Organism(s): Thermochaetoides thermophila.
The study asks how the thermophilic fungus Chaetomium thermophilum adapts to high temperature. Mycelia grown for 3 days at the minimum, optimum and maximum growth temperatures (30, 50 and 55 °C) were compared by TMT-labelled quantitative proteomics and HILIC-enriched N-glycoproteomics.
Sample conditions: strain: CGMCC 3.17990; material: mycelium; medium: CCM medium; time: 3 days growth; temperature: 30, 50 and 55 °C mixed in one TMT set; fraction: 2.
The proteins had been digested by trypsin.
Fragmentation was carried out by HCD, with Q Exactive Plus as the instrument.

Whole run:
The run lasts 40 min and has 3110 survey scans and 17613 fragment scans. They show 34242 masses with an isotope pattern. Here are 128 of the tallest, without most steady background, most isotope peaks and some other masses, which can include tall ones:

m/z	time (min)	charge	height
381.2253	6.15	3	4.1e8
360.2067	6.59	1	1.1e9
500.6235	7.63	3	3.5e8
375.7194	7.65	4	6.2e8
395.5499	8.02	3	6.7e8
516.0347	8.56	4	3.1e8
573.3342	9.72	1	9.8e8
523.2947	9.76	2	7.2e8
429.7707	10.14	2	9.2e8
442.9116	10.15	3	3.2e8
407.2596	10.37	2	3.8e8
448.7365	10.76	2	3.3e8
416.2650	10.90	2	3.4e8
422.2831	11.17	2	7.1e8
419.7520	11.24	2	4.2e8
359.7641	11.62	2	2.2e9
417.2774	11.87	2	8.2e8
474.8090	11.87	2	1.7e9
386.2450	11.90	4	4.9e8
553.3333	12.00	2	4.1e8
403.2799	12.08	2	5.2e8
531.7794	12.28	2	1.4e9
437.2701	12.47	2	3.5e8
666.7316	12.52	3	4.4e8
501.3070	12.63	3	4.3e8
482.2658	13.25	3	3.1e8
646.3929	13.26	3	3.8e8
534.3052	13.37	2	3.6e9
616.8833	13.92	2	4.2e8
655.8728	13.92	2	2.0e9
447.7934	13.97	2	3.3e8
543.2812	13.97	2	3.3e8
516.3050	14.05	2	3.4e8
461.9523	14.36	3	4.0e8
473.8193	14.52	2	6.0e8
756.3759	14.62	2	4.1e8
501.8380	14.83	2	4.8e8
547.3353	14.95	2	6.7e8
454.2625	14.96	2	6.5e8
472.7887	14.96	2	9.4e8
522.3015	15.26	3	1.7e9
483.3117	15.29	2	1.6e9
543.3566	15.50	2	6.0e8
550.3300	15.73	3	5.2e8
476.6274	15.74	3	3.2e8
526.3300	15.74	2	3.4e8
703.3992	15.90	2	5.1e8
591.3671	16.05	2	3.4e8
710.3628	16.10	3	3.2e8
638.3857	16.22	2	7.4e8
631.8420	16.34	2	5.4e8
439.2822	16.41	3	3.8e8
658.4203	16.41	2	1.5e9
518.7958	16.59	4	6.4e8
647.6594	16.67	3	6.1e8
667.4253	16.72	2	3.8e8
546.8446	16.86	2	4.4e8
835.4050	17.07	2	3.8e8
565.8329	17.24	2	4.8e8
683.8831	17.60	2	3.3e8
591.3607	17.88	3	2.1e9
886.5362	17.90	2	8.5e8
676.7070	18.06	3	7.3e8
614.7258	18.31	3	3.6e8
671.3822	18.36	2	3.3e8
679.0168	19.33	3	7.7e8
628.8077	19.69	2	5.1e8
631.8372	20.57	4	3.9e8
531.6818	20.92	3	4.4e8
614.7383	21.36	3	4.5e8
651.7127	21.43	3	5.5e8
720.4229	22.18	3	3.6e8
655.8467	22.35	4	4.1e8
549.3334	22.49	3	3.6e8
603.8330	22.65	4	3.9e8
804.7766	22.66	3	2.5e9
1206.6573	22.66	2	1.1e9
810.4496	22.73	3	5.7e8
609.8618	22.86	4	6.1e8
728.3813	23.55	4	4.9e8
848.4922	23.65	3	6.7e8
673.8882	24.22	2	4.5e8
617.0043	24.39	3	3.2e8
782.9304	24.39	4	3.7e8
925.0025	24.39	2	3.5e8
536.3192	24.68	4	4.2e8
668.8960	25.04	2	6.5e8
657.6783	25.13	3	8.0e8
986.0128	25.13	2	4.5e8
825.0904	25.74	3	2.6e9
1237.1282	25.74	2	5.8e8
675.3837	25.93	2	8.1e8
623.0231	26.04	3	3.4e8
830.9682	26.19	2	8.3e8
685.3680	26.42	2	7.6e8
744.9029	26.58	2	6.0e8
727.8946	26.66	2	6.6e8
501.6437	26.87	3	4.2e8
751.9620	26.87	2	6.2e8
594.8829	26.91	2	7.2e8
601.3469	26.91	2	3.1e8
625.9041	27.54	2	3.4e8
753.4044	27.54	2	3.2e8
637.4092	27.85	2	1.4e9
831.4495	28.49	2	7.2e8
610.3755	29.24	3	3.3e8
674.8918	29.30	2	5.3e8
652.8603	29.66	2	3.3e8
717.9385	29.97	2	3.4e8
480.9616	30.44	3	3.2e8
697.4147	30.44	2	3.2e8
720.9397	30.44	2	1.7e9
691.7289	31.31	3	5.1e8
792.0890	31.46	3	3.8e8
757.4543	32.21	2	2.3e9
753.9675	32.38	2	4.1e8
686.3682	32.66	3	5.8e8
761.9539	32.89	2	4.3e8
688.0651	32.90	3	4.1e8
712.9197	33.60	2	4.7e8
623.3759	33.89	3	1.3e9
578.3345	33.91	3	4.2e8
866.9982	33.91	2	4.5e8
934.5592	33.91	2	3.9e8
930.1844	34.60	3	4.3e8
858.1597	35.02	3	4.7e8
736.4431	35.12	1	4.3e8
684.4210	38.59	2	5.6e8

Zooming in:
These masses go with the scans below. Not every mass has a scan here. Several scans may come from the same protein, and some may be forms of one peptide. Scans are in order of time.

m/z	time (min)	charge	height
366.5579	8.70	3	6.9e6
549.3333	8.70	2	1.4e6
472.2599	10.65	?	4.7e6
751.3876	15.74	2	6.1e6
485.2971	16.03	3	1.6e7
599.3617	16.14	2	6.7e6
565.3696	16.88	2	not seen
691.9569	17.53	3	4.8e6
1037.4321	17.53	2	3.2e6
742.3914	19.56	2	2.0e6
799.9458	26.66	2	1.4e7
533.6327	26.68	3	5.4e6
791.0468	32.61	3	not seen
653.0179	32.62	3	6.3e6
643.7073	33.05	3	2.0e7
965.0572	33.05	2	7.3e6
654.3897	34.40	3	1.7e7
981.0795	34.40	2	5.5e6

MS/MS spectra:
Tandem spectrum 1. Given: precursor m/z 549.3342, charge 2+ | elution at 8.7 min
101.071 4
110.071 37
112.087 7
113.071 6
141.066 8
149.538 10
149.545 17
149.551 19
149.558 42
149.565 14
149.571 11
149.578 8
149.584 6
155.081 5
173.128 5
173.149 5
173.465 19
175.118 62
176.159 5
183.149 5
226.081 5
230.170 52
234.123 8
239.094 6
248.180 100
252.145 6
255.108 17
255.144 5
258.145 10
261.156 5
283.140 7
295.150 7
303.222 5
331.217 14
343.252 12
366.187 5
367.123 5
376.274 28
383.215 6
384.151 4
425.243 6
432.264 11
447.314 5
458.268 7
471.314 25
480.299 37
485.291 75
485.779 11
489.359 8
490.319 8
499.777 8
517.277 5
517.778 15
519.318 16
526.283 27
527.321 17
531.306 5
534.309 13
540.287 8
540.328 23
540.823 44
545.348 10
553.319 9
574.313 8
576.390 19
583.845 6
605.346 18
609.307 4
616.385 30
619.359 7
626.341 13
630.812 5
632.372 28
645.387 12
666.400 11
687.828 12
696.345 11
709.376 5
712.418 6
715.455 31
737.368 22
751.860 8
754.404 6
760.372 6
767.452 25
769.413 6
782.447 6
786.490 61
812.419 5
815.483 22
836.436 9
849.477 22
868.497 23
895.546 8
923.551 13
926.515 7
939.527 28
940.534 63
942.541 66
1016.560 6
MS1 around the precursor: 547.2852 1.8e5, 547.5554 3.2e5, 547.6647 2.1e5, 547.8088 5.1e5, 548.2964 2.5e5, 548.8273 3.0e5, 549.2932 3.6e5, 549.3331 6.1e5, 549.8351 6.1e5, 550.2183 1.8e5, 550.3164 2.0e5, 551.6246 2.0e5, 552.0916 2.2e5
Top hit: [+229.1629]-TTIAVAHR
Estimated confidence: very high
Fragment assignments:
- y1, 175.118
- y3, 383.215
- y5, 553.319
- y6, 666.400
- y7, 767.452
- b1, 331.217
- b2, 432.264
- b3, 545.348
- b4, 616.385
- b5, 715.455
- b6, 786.490
- b7, 923.551
- y2-NH3, 295.150
- y3-NH3, 366.187
- a1, 303.222
- prec-H2O^2, 540.328
- prec-NH3^2, 540.823
- H immonium, 110.071
- R-NH3 immonium, 112.087
- intact tag, 230.170

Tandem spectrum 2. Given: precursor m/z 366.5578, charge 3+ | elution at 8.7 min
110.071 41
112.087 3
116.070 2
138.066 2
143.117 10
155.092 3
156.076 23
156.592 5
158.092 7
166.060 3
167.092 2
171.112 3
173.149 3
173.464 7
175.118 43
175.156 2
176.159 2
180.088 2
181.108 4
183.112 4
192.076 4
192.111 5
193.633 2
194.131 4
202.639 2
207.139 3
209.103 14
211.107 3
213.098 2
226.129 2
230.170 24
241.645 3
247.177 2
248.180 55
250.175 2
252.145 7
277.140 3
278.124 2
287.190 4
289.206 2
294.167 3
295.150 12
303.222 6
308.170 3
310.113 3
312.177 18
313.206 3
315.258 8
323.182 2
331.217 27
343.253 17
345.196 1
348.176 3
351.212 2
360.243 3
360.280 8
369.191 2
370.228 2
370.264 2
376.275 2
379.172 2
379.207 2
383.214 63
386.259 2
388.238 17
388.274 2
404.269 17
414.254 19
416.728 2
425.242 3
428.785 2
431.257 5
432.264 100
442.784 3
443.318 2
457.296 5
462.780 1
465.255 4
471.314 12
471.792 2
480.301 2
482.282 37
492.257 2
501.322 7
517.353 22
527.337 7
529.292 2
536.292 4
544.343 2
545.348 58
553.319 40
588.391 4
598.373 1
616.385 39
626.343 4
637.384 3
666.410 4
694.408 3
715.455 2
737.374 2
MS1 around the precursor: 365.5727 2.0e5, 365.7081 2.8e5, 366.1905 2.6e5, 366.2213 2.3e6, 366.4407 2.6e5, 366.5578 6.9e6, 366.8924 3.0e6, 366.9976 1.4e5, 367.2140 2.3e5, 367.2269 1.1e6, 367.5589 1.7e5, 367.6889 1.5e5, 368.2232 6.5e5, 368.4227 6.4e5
Same neutral mass as scan 1, in a different charge state and at about the same time. The peaks in common include scan 1's b1, b2, b3, b4, b5, y1, y3 and y5.
Top hit: [+229.1629]-TTIAVAHR
Estimated confidence: very high
Fragment assignments:
- y1, 175.118
- y2, 312.177
- y2^2, 156.592
- y3, 383.214
- y3^2, 192.111
- y4, 482.282
- y4^2, 241.645
- y5, 553.319
- b1, 331.217
- b2, 432.264
- b3, 545.348
- b4, 616.385
- b5, 715.455
- y1-NH3, 158.092
- y2-H2O, 294.167
- y2-NH3, 295.150
- y4-NH3, 465.255
- y5-NH3, 536.292
- b2-H2O, 414.254
- b3-H2O, 527.337
- b4-H2O, 598.373
- a1, 303.222
- a2, 404.269
- a3, 517.353
- a4, 588.391
- int. AV-CO, 143.117
- int. AV, 171.112
- int. AH-CO, 181.108
- int. AH, 209.103
- int. VAH, 308.170
- int. AVAH, 379.207
- H immonium, 110.071
- R-NH3 immonium, 112.087
- intact tag, 230.170

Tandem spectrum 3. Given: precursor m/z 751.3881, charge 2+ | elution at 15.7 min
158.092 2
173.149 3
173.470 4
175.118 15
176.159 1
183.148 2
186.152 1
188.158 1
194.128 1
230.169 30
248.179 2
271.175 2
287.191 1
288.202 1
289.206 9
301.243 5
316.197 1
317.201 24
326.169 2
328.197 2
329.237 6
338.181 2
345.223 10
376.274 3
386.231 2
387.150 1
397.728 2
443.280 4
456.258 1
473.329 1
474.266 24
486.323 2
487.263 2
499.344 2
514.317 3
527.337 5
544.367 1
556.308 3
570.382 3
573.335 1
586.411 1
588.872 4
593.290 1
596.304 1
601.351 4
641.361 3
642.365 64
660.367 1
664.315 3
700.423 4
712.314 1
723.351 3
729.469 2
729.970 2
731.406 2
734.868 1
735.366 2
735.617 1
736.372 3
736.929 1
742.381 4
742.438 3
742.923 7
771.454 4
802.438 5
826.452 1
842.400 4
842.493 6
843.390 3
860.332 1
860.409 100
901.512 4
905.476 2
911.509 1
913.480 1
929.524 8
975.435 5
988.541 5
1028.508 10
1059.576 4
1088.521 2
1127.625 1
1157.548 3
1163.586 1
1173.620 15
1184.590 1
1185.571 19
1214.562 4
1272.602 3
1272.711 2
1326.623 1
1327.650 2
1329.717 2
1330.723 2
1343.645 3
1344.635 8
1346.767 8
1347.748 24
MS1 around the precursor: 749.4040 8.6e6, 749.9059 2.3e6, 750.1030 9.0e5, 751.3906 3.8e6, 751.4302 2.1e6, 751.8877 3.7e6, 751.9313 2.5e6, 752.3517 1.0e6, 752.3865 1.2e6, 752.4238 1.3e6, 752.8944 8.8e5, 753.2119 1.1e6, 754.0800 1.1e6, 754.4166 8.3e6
Top hit: [+229.1629]-SPIDPSSDEGIR
Estimated confidence: very high
Fragment assignments:
- y1, 175.118
- y2, 288.202
- y3, 345.223
- y4, 474.266
- y8, 860.409
- y9, 975.435
- y10, 1088.521
- y11, 1185.571
- y11^2, 593.290
- b1, 317.201
- b3, 527.337
- b4, 642.365
- b6, 826.452
- b7, 913.480
- b8, 1028.508
- b9, 1157.548
- b10, 1214.562
- b11, 1327.650
- y1-NH3, 158.092
- y2-NH3, 271.175
- y3-NH3, 328.197
- y4-H2O, 456.258
- y8-H2O, 842.400
- y8-NH3, 843.390
- a1, 289.206
- a3, 499.344
- prec-H2O^2, 742.381
- int. PID, 326.169
- int. DPSS, 387.150
- intact tag, 230.169
Apparently also in the isolation window: [+229.1629]-VNASVAASPTSLR (2+, m/z 751.43): b2 443.280, b3 514.317, y5 573.335, b4 601.351, y6 660.367, y7 731.406, b6 771.454, y8 802.438, b7 842.493, y9 901.512, b8 929.524, y10 988.541, y11 1059.576, b10 1127.625, y12 1173.620

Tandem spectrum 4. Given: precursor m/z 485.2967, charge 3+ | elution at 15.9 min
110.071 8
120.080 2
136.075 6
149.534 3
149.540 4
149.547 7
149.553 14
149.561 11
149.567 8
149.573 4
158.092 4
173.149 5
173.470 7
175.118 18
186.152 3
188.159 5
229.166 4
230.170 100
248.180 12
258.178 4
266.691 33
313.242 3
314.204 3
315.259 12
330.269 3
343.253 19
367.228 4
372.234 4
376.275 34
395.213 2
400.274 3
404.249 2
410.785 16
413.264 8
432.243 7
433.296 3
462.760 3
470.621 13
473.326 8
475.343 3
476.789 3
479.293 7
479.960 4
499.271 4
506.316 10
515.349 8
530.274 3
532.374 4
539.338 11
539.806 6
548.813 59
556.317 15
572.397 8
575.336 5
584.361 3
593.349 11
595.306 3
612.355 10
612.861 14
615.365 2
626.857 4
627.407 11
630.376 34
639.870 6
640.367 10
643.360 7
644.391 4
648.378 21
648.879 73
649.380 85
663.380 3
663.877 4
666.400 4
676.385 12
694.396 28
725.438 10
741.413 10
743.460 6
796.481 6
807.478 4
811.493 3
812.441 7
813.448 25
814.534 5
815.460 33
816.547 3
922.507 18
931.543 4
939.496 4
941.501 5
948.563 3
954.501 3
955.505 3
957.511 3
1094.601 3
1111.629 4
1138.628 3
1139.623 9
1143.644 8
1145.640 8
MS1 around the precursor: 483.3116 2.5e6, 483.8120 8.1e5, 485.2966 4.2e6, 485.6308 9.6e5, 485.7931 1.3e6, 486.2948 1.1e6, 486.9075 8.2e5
Top hit: [+229.1629]-IYSTIDRK[+229.1629]
Estimated confidence: very high
Fragment assignments:
- y1, 376.275
- y2, 532.374
- y2^2, 266.691
- y6, 948.563
- y7, 1111.629
- y7^2, 556.317
- b1, 343.253
- b2, 506.316
- b3, 593.349
- b4, 694.396
- b5, 807.478
- b6, 922.507
- b7^2, 539.806
- y2-NH3, 515.349
- y2-NH3^2, 258.178
- y3-NH3, 630.376
- y4-NH3, 743.460
- y4-NH3^2, 372.234
- y6-NH3, 931.543
- y7-NH3, 1094.601
- b3-H2O, 575.336
- b4-H2O, 676.385
- a1, 315.259
- a4, 666.400
- prec-H2O^3, 479.293
- Y immonium, 136.075
- intact tag, 230.170

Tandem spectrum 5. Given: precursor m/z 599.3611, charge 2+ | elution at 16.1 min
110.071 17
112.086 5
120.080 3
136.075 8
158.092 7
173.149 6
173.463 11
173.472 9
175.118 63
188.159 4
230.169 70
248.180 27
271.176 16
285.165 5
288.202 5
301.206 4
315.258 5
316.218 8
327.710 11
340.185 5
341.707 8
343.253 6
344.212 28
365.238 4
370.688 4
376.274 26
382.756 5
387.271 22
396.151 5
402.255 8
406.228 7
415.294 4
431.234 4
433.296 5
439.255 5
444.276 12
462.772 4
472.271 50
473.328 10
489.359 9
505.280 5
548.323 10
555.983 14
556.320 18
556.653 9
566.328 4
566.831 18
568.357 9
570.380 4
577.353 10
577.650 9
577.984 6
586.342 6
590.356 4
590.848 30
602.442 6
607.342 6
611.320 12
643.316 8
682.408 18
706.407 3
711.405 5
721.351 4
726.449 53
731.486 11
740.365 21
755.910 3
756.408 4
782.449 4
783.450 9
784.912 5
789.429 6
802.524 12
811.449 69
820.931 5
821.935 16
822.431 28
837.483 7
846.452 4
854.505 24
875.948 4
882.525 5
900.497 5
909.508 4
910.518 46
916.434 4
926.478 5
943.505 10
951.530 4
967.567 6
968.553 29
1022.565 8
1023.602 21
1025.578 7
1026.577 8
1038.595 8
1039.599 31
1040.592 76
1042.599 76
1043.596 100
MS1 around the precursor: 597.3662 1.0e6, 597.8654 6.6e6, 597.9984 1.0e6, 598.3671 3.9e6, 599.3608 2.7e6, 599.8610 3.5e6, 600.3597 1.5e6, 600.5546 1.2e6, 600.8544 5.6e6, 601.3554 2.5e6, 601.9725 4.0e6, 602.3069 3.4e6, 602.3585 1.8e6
Top hit: [+229.1629]-NQPIEVIR
Estimated confidence: very high
Fragment assignments:
- y1, 175.118
- y2, 288.202
- y3, 387.271
- y6, 726.449
- y7, 854.505
- b1, 344.212
- b2, 472.271
- b4, 682.408
- b5, 811.449
- b6, 910.518
- b7, 1023.602
- y1-NH3, 158.092
- y2-NH3, 271.176
- y7-NH3, 837.483
- a1, 316.218
- a2, 444.276
- a5, 783.450
- a6, 882.525
- prec-H2O^2, 590.356
- prec-NH3^2, 590.848
- int. PIE, 340.185
- int. PIEV, 439.255
- R-NH3 immonium, 112.086
- intact tag, 230.169

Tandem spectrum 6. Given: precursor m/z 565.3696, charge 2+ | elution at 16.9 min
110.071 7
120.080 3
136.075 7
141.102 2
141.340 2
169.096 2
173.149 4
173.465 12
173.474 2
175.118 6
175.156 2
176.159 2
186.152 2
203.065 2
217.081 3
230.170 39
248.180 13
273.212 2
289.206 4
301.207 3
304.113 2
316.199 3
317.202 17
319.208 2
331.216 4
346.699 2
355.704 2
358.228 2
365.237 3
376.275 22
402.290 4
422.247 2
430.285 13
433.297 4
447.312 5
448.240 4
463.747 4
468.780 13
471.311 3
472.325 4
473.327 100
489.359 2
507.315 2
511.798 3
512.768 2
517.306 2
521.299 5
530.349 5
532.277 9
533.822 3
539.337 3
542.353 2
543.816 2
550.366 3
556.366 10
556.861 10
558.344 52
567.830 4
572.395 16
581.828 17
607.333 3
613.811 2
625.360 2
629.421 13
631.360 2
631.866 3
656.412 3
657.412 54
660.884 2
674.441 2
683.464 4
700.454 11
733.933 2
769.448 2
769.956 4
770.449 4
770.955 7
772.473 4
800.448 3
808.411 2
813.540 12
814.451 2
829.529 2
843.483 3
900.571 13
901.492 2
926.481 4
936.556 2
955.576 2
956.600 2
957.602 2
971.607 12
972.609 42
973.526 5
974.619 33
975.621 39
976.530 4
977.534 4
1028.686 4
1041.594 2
Top hit: [+229.1629]-AGISVPK[+229.1629]
Estimated confidence: high
Other possibilities: [+229.1629]-AGLSVPK[+229.1629] - very low
These differ only by I and L, which have the same mass.
Fragment assignments under the best match:
- y1, 376.275
- y2, 473.327
- y3, 572.395
- y6, 829.529
- b1, 301.207
- b2, 358.228
- b3, 471.311
- b4, 558.344
- b5, 657.412
- a1, 273.212
- a4, 530.349
- a5, 629.421
- prec-H2O^2, 556.366
- prec-NH3^2, 556.861
- intact tag, 230.170

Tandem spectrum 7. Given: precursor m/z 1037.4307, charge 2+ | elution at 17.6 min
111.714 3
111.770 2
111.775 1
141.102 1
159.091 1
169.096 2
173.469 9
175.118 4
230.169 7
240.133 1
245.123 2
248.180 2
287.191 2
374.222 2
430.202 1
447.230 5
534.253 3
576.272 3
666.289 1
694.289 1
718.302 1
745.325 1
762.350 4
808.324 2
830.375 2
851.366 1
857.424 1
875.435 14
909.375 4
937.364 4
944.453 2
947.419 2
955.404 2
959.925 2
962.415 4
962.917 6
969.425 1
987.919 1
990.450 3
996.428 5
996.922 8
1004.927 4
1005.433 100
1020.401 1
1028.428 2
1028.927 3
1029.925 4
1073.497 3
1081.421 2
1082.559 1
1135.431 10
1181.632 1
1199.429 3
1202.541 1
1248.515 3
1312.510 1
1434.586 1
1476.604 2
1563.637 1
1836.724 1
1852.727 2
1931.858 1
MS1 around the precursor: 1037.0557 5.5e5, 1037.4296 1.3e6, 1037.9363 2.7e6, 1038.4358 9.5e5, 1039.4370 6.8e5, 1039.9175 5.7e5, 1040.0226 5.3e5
Top hit: [+229.1629]-GSC[+57.0215]C[+57.0215]NEM[+15.9949]DIWEANSR
Estimated confidence: very high
Fragment assignments:
- y1, 175.118
- y4, 447.230
- y5, 576.272
- y6, 762.350
- y7, 875.435
- b1, 287.191
- b2, 374.222
- b3, 534.253
- b4, 694.289
- b5, 808.324
- b6, 937.364
- b8, 1199.429
- b9, 1312.510
- y2-NH3, 245.123
- y4-NH3, 430.202
- y6-NH3, 745.325
- y7-H2O, 857.424
- y9-CH4SO, 1073.497
- y10-CH4SO, 1202.541
- y12-CH4SO, 1476.604
- b7-CH4SO, 1020.401
- b8-CH4SO, 1135.431
- b9-CH4SO, 1248.515
- b10-CH4SO, 1434.586
- b11-CH4SO, 1563.637
- a4, 666.289
- a6, 909.375
- prec-CH4SO^2, 1005.433
- prec-H2O^2, 1028.428
- prec-NH3^2, 1028.927
- W immonium, 159.091
- intact tag, 230.169

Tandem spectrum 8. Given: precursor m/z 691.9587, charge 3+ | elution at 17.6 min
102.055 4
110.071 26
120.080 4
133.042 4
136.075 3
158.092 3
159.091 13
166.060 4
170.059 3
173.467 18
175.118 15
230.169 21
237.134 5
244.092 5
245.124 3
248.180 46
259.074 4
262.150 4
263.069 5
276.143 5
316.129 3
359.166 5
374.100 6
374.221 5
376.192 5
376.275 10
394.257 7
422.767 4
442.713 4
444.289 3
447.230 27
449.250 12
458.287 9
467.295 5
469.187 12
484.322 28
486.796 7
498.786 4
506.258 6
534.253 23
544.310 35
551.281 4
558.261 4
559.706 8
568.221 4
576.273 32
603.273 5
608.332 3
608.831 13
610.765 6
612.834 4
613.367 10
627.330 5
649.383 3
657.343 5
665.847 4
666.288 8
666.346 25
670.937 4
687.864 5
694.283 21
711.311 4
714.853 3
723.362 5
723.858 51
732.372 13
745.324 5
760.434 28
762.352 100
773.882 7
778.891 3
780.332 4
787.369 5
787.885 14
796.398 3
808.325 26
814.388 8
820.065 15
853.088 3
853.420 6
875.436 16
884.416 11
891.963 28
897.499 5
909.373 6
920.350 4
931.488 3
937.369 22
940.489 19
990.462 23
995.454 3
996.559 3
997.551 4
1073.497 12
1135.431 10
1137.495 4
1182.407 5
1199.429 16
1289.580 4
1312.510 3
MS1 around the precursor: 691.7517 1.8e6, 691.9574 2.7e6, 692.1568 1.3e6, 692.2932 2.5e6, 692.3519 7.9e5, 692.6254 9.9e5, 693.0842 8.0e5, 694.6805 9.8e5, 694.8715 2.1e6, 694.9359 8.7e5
Same neutral mass as scan 7, in a different charge state and at about the same time. Shared peaks include scan 7's b6, b8, b9, y1, y4, y5, y6 and y7.
Top hit: [+229.1629]-GSC[+57.0215]C[+57.0215]NEM[+15.9949]DIWEANSR
Estimated confidence: very high
Fragment assignments:
- y1, 175.118
- y2, 262.150
- y3, 376.192
- y4, 447.230
- y5, 576.273
- y6, 762.352
- y7, 875.436
- y8, 990.462
- y9, 1137.495
- b2, 374.221
- b3, 534.253
- b4, 694.283
- b5, 808.325
- b6, 937.369
- b8, 1199.429
- b9, 1312.510
- y1-NH3, 158.092
- y2-NH3, 245.124
- y3-NH3, 359.166
- y5-H2O, 558.261
- y6-NH3, 745.324
- y9-CH4SO, 1073.497
- b6-NH3, 920.350
- b8-CH4SO, 1135.431
- b8-NH3, 1182.407
- a3, 506.258
- a4, 666.288
- a5, 780.332
- a6, 909.373
- E immonium, 102.055
- C(cam) immonium, 133.042
- W immonium, 159.091
- intact tag, 230.169

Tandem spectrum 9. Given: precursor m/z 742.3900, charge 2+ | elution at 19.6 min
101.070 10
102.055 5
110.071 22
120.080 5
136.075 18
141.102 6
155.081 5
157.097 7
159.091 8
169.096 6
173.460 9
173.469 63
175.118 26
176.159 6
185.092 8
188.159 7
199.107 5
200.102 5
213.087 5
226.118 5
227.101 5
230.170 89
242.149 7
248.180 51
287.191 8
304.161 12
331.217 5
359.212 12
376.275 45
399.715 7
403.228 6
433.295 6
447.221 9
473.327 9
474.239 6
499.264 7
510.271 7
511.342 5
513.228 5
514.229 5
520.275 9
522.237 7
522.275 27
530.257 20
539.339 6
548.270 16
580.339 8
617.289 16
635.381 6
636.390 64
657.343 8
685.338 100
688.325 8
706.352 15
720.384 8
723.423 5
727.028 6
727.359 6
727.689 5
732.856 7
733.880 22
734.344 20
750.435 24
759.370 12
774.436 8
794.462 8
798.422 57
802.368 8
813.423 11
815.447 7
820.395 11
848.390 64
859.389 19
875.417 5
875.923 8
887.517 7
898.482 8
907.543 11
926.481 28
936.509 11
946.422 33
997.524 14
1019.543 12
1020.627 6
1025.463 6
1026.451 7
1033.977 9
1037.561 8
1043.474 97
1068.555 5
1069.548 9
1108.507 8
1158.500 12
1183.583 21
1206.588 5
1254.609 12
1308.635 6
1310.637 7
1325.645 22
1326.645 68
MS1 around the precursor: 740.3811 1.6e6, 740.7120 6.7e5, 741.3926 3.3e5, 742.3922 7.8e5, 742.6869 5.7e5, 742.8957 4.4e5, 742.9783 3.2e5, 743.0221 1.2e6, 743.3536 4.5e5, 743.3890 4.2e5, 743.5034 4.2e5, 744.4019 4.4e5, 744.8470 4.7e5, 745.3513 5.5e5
Top hit: [+229.1629]-GC[+57.0215]TWNPYK[+229.1629]
Estimated confidence: very high
Fragment assignments:
- y1, 376.275
- y2, 539.339
- y3, 636.390
- y4, 750.435
- y5, 936.509
- y6, 1037.561
- b1, 287.191
- b2, 447.221
- b3, 548.270
- b4, 734.344
- b5, 848.390
- b7, 1108.507
- y6-H2O, 1019.543
- b3-H2O, 530.257
- a3, 520.275
- a4, 706.352
- a5, 820.395
- prec-NH3^2, 733.880
- Y immonium, 136.075
- W immonium, 159.091
- intact tag, 230.170

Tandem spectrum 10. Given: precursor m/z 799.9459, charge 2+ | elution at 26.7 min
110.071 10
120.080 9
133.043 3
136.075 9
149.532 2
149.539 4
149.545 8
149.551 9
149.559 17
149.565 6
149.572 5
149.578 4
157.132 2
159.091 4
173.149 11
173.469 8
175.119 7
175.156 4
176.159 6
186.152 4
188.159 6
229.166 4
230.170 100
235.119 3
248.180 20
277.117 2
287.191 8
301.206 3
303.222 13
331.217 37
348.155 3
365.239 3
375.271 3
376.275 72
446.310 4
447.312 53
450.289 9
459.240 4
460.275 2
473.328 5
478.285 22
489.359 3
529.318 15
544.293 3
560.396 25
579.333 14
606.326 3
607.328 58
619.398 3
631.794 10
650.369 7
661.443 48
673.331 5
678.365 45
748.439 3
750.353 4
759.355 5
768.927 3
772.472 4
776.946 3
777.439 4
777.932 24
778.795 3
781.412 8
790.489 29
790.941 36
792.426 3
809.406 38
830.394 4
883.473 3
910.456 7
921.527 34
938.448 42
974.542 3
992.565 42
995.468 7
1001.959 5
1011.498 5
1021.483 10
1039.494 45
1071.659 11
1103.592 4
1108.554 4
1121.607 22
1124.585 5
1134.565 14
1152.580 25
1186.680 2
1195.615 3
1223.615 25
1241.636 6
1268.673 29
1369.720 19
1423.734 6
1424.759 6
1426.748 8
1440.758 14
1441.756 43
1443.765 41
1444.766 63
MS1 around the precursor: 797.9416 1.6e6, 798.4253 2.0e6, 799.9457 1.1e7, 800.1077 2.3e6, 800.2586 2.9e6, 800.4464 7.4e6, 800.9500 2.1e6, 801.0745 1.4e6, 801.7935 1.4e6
Top hit: [+229.1629]-TFEAMETLAK[+229.1629]
Estimated confidence: very high
Fragment assignments:
- y1, 376.275
- y2, 447.312
- y3, 560.396
- y4, 661.443
- y5, 790.489
- y6, 921.527
- y7, 992.565
- y8, 1121.607
- y9, 1268.673
- b1, 331.217
- b2, 478.285
- b3, 607.328
- b4, 678.365
- b5, 809.406
- b6, 938.448
- b7, 1039.494
- b8, 1152.580
- b9, 1223.615
- y5-H2O, 772.472
- y8-H2O, 1103.592
- b2-H2O, 460.275
- b7-H2O, 1021.483
- b8-H2O, 1134.565
- a1, 303.222
- a2, 450.289
- a3, 579.333
- a4, 650.369
- a5, 781.412
- a6, 910.456
- a7, 1011.498
- a8, 1124.585
- a9, 1195.615
- prec-H2O^2, 790.941
- int. FE, 277.117
- int. FEA, 348.155
- F immonium, 120.080
- intact tag, 230.170

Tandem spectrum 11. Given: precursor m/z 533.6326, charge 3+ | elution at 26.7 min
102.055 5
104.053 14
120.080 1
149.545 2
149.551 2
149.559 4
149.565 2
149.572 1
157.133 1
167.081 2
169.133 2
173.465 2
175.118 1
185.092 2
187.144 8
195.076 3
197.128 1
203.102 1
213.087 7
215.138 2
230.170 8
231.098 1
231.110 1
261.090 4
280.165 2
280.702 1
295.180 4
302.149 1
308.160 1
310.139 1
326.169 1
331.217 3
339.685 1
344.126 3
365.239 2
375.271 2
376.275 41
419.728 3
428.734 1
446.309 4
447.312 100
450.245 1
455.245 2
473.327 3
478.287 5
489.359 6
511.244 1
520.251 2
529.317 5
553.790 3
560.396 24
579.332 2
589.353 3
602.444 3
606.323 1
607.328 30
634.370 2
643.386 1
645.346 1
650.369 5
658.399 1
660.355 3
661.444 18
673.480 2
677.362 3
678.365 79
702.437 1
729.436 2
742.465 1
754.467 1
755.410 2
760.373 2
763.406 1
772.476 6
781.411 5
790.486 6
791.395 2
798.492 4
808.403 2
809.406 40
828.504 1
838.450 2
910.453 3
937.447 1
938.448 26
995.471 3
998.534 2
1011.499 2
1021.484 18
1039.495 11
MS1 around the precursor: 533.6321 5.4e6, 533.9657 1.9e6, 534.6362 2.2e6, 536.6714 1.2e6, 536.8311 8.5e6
Same neutral mass as scan 10, at another charge and at about the same time. The peaks in common include that scan's b5, b6, b7, y1, y2, y3, y4 and y5.
Top hit: [+229.1629]-TFEAMETLAK[+229.1629]
Estimated confidence: very high
Fragment assignments:
- y1, 376.275
- y2, 447.312
- y3, 560.396
- y3^2, 280.702
- y4, 661.444
- y5, 790.486
- b1, 331.217
- b2, 478.287
- b3, 607.328
- b4, 678.365
- b5, 809.406
- b6, 938.448
- b7, 1039.495
- y5-H2O, 772.476
- b4-H2O, 660.355
- b5-H2O, 791.395
- b7-H2O, 1021.484
- a3, 579.332
- a4, 650.369
- a5, 781.411
- a6, 910.453
- a7, 1011.499
- int. TL-CO, 187.144
- int. TL-H2O, 197.128
- int. ET-CO, 203.102
- int. ET-H2O, 213.087
- int. TL, 215.138
- int. ET, 231.098
- int. ME, 261.090
- E immonium, 102.055
- M immonium, 104.053
- F immonium, 120.080
- intact tag, 230.170

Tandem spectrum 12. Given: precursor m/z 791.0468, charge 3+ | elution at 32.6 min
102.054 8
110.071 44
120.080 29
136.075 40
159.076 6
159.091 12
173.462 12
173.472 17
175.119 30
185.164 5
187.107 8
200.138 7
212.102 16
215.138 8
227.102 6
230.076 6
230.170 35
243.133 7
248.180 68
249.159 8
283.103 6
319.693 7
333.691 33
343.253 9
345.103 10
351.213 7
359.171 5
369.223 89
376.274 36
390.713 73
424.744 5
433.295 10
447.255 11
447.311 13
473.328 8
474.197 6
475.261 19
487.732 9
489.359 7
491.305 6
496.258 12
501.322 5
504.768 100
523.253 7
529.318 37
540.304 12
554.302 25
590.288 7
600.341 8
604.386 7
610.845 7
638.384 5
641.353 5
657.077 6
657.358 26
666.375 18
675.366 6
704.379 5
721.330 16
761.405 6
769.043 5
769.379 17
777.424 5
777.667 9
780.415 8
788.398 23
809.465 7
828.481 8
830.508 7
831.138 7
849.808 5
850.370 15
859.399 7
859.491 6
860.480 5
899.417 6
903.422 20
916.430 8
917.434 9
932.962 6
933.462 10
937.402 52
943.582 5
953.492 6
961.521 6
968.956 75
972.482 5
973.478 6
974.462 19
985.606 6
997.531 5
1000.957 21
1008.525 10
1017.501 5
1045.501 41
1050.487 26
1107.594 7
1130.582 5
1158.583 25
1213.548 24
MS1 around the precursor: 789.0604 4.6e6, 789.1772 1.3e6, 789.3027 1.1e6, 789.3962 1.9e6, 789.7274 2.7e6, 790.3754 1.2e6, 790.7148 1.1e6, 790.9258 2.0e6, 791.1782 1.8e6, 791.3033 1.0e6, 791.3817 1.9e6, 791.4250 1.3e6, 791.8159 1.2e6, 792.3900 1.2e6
Top hit: [+229.1629]-LPC[+57.0215]GMN[+0.9840]AALYLSEMDATGAR
Estimated confidence: very high
Fragment assignments:
- y1, 175.119
- y5, 475.261
- y6, 590.288
- y7, 721.330
- y8, 850.370
- y9, 937.402
- y10, 1050.487
- y11, 1213.548
- b1, 343.253
- b3, 600.341
- b4, 657.358
- b5, 788.398
- b6, 903.422
- b7, 974.462
- b8, 1045.501
- b9, 1158.583
- a8, 1017.501
- a9, 1130.582
- E immonium, 102.054
- Y immonium, 136.075
- intact tag, 230.170

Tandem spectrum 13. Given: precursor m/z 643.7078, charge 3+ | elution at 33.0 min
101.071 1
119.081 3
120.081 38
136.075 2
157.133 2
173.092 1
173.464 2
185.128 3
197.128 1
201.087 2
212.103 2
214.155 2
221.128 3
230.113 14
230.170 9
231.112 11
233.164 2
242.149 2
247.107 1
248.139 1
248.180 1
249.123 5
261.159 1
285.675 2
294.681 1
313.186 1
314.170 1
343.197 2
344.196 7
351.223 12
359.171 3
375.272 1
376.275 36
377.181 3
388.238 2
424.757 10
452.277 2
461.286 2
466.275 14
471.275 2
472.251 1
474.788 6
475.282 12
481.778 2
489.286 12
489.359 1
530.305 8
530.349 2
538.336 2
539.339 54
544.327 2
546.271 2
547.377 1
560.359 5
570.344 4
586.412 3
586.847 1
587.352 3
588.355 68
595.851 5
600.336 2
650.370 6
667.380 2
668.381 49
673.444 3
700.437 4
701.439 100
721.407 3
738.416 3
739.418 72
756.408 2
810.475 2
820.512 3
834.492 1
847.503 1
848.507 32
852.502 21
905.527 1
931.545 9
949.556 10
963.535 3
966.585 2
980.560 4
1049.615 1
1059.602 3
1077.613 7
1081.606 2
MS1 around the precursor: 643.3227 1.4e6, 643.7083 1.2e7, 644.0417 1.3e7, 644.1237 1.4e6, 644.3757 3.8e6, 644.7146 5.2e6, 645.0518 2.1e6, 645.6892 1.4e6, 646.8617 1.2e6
Top hit: [+229.1629]-SATVLFTQLAEYK[+229.1629]
Estimated confidence: very high
Fragment assignments:
- y1, 376.275
- y2, 539.339
- y3, 668.381
- y4, 739.418
- y5, 852.502
- y6, 980.560
- y7, 1081.606
- b2, 388.238
- b3, 489.286
- b4, 588.355
- b5, 701.439
- b6, 848.507
- b7, 949.556
- b8, 1077.613
- y3-H2O, 650.370
- y4-H2O, 721.407
- y5-H2O, 834.492
- y6-NH3, 963.535
- y6-H2O^2, 481.778
- b3-H2O, 471.275
- b4-H2O, 570.344
- b7-H2O, 931.545
- b8-H2O, 1059.602
- a4, 560.359
- a5, 673.444
- a6, 820.512
- a8, 1049.615
- int. LA-CO, 157.133
- int. AT, 173.092
- int. LA, 185.128
- int. AE, 201.087
- int. TQ-H2O, 212.103
- int. QL-CO, 214.155
- int. FT-CO, 221.128
- int. TQ, 230.113
- int. FT-H2O, 231.112
- int. LF-CO, 233.164
- int. QL, 242.149
- int. FT, 249.123
- int. LF, 261.159
- int. QLA, 313.186
- int. LAE, 314.170
- int. TQL, 343.197
- int. FTQ-H2O, 359.171
- int. FTQ, 377.181
- Q immonium, 101.071
- F immonium, 120.081
- Y immonium, 136.075
- intact tag, 230.170

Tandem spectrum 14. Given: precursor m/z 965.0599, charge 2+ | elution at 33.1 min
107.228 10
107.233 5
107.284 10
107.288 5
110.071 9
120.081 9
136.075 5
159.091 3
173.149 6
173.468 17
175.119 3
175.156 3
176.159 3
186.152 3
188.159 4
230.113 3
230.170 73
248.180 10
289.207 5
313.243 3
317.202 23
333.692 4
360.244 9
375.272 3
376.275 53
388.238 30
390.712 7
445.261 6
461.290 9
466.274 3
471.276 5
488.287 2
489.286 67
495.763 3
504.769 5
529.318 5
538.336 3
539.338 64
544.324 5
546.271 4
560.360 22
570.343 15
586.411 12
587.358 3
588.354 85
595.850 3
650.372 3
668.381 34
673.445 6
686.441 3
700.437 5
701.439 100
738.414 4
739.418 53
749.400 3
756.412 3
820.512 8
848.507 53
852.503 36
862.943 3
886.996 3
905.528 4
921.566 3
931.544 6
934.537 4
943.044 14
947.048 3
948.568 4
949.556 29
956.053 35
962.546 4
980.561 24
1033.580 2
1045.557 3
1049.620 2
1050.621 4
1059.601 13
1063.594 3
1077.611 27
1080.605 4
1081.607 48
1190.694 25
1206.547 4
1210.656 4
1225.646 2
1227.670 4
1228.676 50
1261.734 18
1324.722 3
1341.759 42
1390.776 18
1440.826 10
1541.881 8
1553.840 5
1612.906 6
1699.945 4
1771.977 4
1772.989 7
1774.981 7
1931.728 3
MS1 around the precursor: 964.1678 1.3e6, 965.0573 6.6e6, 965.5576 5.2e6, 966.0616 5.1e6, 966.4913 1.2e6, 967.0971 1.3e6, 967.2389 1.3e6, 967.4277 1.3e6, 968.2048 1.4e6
The same neutral mass as scan 13, at another charge and at about the same time. Shared peaks include scan 13's b8, y1, y2, y3, y4, y5, y6 and y7.
Top hit: [+229.1629]-SATVLFTQLAEYK[+229.1629]
Estimated confidence: very high
Fragment assignments:
- y1, 376.275
- y2, 539.338
- y3, 668.381
- y4, 739.418
- y5, 852.503
- y6, 980.561
- y7, 1081.607
- y8, 1228.676
- y9, 1341.759
- y10, 1440.826
- y11, 1541.881
- y12, 1612.906
- b1, 317.202
- b2, 388.238
- b3, 489.286
- b4, 588.354
- b5, 701.439
- b6, 848.507
- b7, 949.556
- b8, 1077.611
- b9, 1190.694
- b10, 1261.734
- b11, 1390.776
- b12, 1553.840
- y3-H2O, 650.372
- y6-H2O, 962.546
- y7-H2O, 1063.594
- y8-H2O, 1210.656
- y9-NH3, 1324.722
- b3-H2O, 471.276
- b4-H2O, 570.343
- b7-H2O, 931.544
- b8-H2O, 1059.601
- a1, 289.207
- a2, 360.244
- a3, 461.290
- a4, 560.360
- a5, 673.445
- a6, 820.512
- a8, 1049.620
- prec-H2O^2, 956.053
- int. TQ, 230.113
- F immonium, 120.081
- Y immonium, 136.075
- intact tag, 230.170

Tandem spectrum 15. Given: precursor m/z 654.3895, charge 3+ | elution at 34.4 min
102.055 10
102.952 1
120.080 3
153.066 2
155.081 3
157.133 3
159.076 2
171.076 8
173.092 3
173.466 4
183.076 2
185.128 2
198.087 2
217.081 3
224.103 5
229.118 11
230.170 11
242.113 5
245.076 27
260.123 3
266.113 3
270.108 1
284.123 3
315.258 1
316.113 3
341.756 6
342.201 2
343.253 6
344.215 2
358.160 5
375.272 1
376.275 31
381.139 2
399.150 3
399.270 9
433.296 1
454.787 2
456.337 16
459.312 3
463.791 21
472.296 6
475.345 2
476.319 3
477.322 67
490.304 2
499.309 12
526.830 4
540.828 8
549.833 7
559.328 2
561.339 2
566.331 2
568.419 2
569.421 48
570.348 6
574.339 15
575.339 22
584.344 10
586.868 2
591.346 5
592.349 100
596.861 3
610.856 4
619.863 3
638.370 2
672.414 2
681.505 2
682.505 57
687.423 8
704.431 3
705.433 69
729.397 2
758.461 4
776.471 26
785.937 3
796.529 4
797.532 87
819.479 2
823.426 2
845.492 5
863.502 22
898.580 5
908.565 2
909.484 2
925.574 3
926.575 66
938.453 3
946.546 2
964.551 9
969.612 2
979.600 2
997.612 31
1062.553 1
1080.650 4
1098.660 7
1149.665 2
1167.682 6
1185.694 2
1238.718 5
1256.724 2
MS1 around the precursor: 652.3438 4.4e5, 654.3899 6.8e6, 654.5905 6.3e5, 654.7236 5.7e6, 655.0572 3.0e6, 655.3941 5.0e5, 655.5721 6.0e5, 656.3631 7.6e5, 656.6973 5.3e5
Top hit: [+229.1629]-ILLLDEATSALDTK[+229.1629]
Estimated confidence: very high
Fragment assignments:
- y1, 376.275
- y2, 477.322
- y3, 592.349
- y4, 705.433
- y5, 776.471
- y6, 863.502
- y7, 964.551
- b1, 343.253
- b2, 456.337
- b3, 569.421
- b4, 682.505
- b5, 797.532
- b6, 926.575
- b7, 997.612
- b8, 1098.660
- b9, 1185.694
- b10, 1256.724
- y2-H2O, 459.312
- y3-H2O, 574.339
- y4-H2O, 687.423
- y4-H2O^2, 344.215
- y5-H2O, 758.461
- y6-H2O, 845.492
- y7-H2O, 946.546
- b6-H2O, 908.565
- b7-H2O, 979.600
- b8-H2O, 1080.650
- b9-H2O, 1167.682
- b10-H2O, 1238.718
- a1, 315.258
- a6, 898.580
- a7, 969.612
- int. AT-H2O, 155.081
- int. AL-CO, 157.133
- int. SA, 159.076
- int. AT, 173.092
- int. AL, 185.128
- int. DT, 217.081
- int. LD, 229.118
- int. ATS-H2O, 242.113
- int. DE, 245.076
- int. ATS, 260.123
- int. DEA, 316.113
- int. LLD, 342.201
- int. LDE, 358.160
- E immonium, 102.055
- intact tag, 230.170

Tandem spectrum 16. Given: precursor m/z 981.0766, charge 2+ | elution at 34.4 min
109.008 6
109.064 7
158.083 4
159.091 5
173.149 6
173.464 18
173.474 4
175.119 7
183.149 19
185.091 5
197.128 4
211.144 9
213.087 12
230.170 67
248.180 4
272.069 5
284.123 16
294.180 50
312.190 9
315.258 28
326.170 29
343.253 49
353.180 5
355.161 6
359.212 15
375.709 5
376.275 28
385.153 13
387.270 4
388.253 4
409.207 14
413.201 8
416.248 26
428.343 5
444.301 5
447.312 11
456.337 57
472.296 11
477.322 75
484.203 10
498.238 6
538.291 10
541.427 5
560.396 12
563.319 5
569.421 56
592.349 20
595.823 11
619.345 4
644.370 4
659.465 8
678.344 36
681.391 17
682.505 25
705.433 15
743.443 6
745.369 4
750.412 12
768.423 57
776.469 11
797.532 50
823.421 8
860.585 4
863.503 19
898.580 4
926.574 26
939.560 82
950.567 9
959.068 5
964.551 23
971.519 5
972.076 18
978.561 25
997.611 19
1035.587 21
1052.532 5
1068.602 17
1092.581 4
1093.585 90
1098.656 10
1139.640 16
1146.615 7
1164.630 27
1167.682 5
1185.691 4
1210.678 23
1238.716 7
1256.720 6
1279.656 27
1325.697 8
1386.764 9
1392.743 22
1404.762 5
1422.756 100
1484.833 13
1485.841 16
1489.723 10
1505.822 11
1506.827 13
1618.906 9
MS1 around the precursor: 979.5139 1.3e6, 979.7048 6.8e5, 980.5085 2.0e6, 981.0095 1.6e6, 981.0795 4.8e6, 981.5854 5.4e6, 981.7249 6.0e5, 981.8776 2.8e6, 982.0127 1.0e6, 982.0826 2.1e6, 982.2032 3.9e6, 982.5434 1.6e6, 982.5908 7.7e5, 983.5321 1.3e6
The same neutral mass as scan 15, at another charge and at about the same time. Shared peaks include scan 15's b10, y1, y2, y3, y4, y5, y6 and y7.
Top hit: [+229.1629]-ILLLDEATSALDTK[+229.1629]
Estimated confidence: very high
Fragment assignments:
- y1, 376.275
- y2, 477.322
- y3, 592.349
- y4, 705.433
- y5, 776.469
- y6, 863.503
- y7, 964.551
- y8, 1035.587
- y9, 1164.630
- y10, 1279.656
- y11, 1392.743
- y12, 1505.822
- y13, 1618.906
- b1, 343.253
- b2, 456.337
- b3, 569.421
- b4, 682.505
- b5, 797.532
- b6, 926.574
- b7, 997.611
- b8, 1098.656
- b9, 1185.691
- b10, 1256.720
- b12, 1484.833
- y9-H2O, 1146.615
- b9-H2O, 1167.682
- b10-H2O, 1238.716
- a1, 315.258
- a2, 428.343
- a3, 541.427
- a6, 898.580
- prec-H2O^2, 972.076
- intact tag, 230.170
- b12 isotope, 1485.841
- y12 isotope, 1506.827

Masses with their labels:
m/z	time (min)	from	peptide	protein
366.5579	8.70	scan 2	[+229.1629]-TTIAVAHR	Mating factor A secretion protein STE6-like protein (G0S617)
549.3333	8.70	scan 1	[+229.1629]-TTIAVAHR	Mating factor A secretion protein STE6-like protein (G0S617)
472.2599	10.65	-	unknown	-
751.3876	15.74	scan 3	[+229.1629]-SPIDPSSDEGIR	Mating factor A secretion protein STE6-like protein (G0S617)
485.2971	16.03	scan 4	[+229.1629]-IYSTIDRK[+229.1629]	Mating factor A secretion protein STE6-like protein (G0S617)
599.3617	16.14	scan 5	[+229.1629]-NQPIEVIR	Putative mitochondrial carrier protein (G0S028)
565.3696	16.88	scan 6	[+229.1629]-AGISVPK[+229.1629]	Mating factor A secretion protein STE6-like protein (G0S617)
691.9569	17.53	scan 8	[+229.1629]-GSC[+57.0215]C[+57.0215]NEM[+15.9949]DIWEANSR	Glucanase (G0S9G3)
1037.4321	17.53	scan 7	[+229.1629]-GSC[+57.0215]C[+57.0215]NEM[+15.9949]DIWEANSR	Glucanase (G0S9G3)
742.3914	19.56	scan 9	[+229.1629]-GC[+57.0215]TWNPYK[+229.1629]	Glucanase (G0S9G3)
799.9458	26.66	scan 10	[+229.1629]-TFEAMETLAK[+229.1629]	Uncharacterized protein (G0SBM6)
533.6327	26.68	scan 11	[+229.1629]-TFEAMETLAK[+229.1629]	Uncharacterized protein (G0SBM6)
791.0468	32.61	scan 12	[+229.1629]-LPC[+57.0215]GMN[+0.9840]AALYLSEMDATGAR	Glucanase (G0S9G3)
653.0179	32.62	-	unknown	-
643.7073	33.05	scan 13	[+229.1629]-SATVLFTQLAEYK[+229.1629]	Uncharacterized protein (G0SBM6)
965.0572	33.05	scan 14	[+229.1629]-SATVLFTQLAEYK[+229.1629]	Uncharacterized protein (G0SBM6)
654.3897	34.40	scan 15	[+229.1629]-ILLLDEATSALDTK[+229.1629]	Mating factor A secretion protein STE6-like protein (G0S617)
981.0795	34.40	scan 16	[+229.1629]-ILLLDEATSALDTK[+229.1629]	Mating factor A secretion protein STE6-like protein (G0S617)

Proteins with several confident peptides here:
- Scans 1, 2, 3, 4, 6, 15 and 16: 5 peptides of Mating factor A secretion protein STE6-like protein (CTHT_0025690, G0S617, Chaetomium thermophilum). These scans cover residues 411-430, 606-619, 720-726 and 1298-1305 of its 1351 residues.
- Scans 7, 8, 9 and 12: 3 peptides of Glucanase (CTHT_0045780, G0S9G3, Chaetomium thermophilum). These scans cover residues 152-171, 206-220 and 252-259 of its 425 residues.
- Scans 10, 11, 13 and 14: 2 peptides of Uncharacterized protein (CTHT_0054120, G0SBM6, Chaetomium thermophilum). These scans cover residues 179-188 and 220-232 of its 336 residues.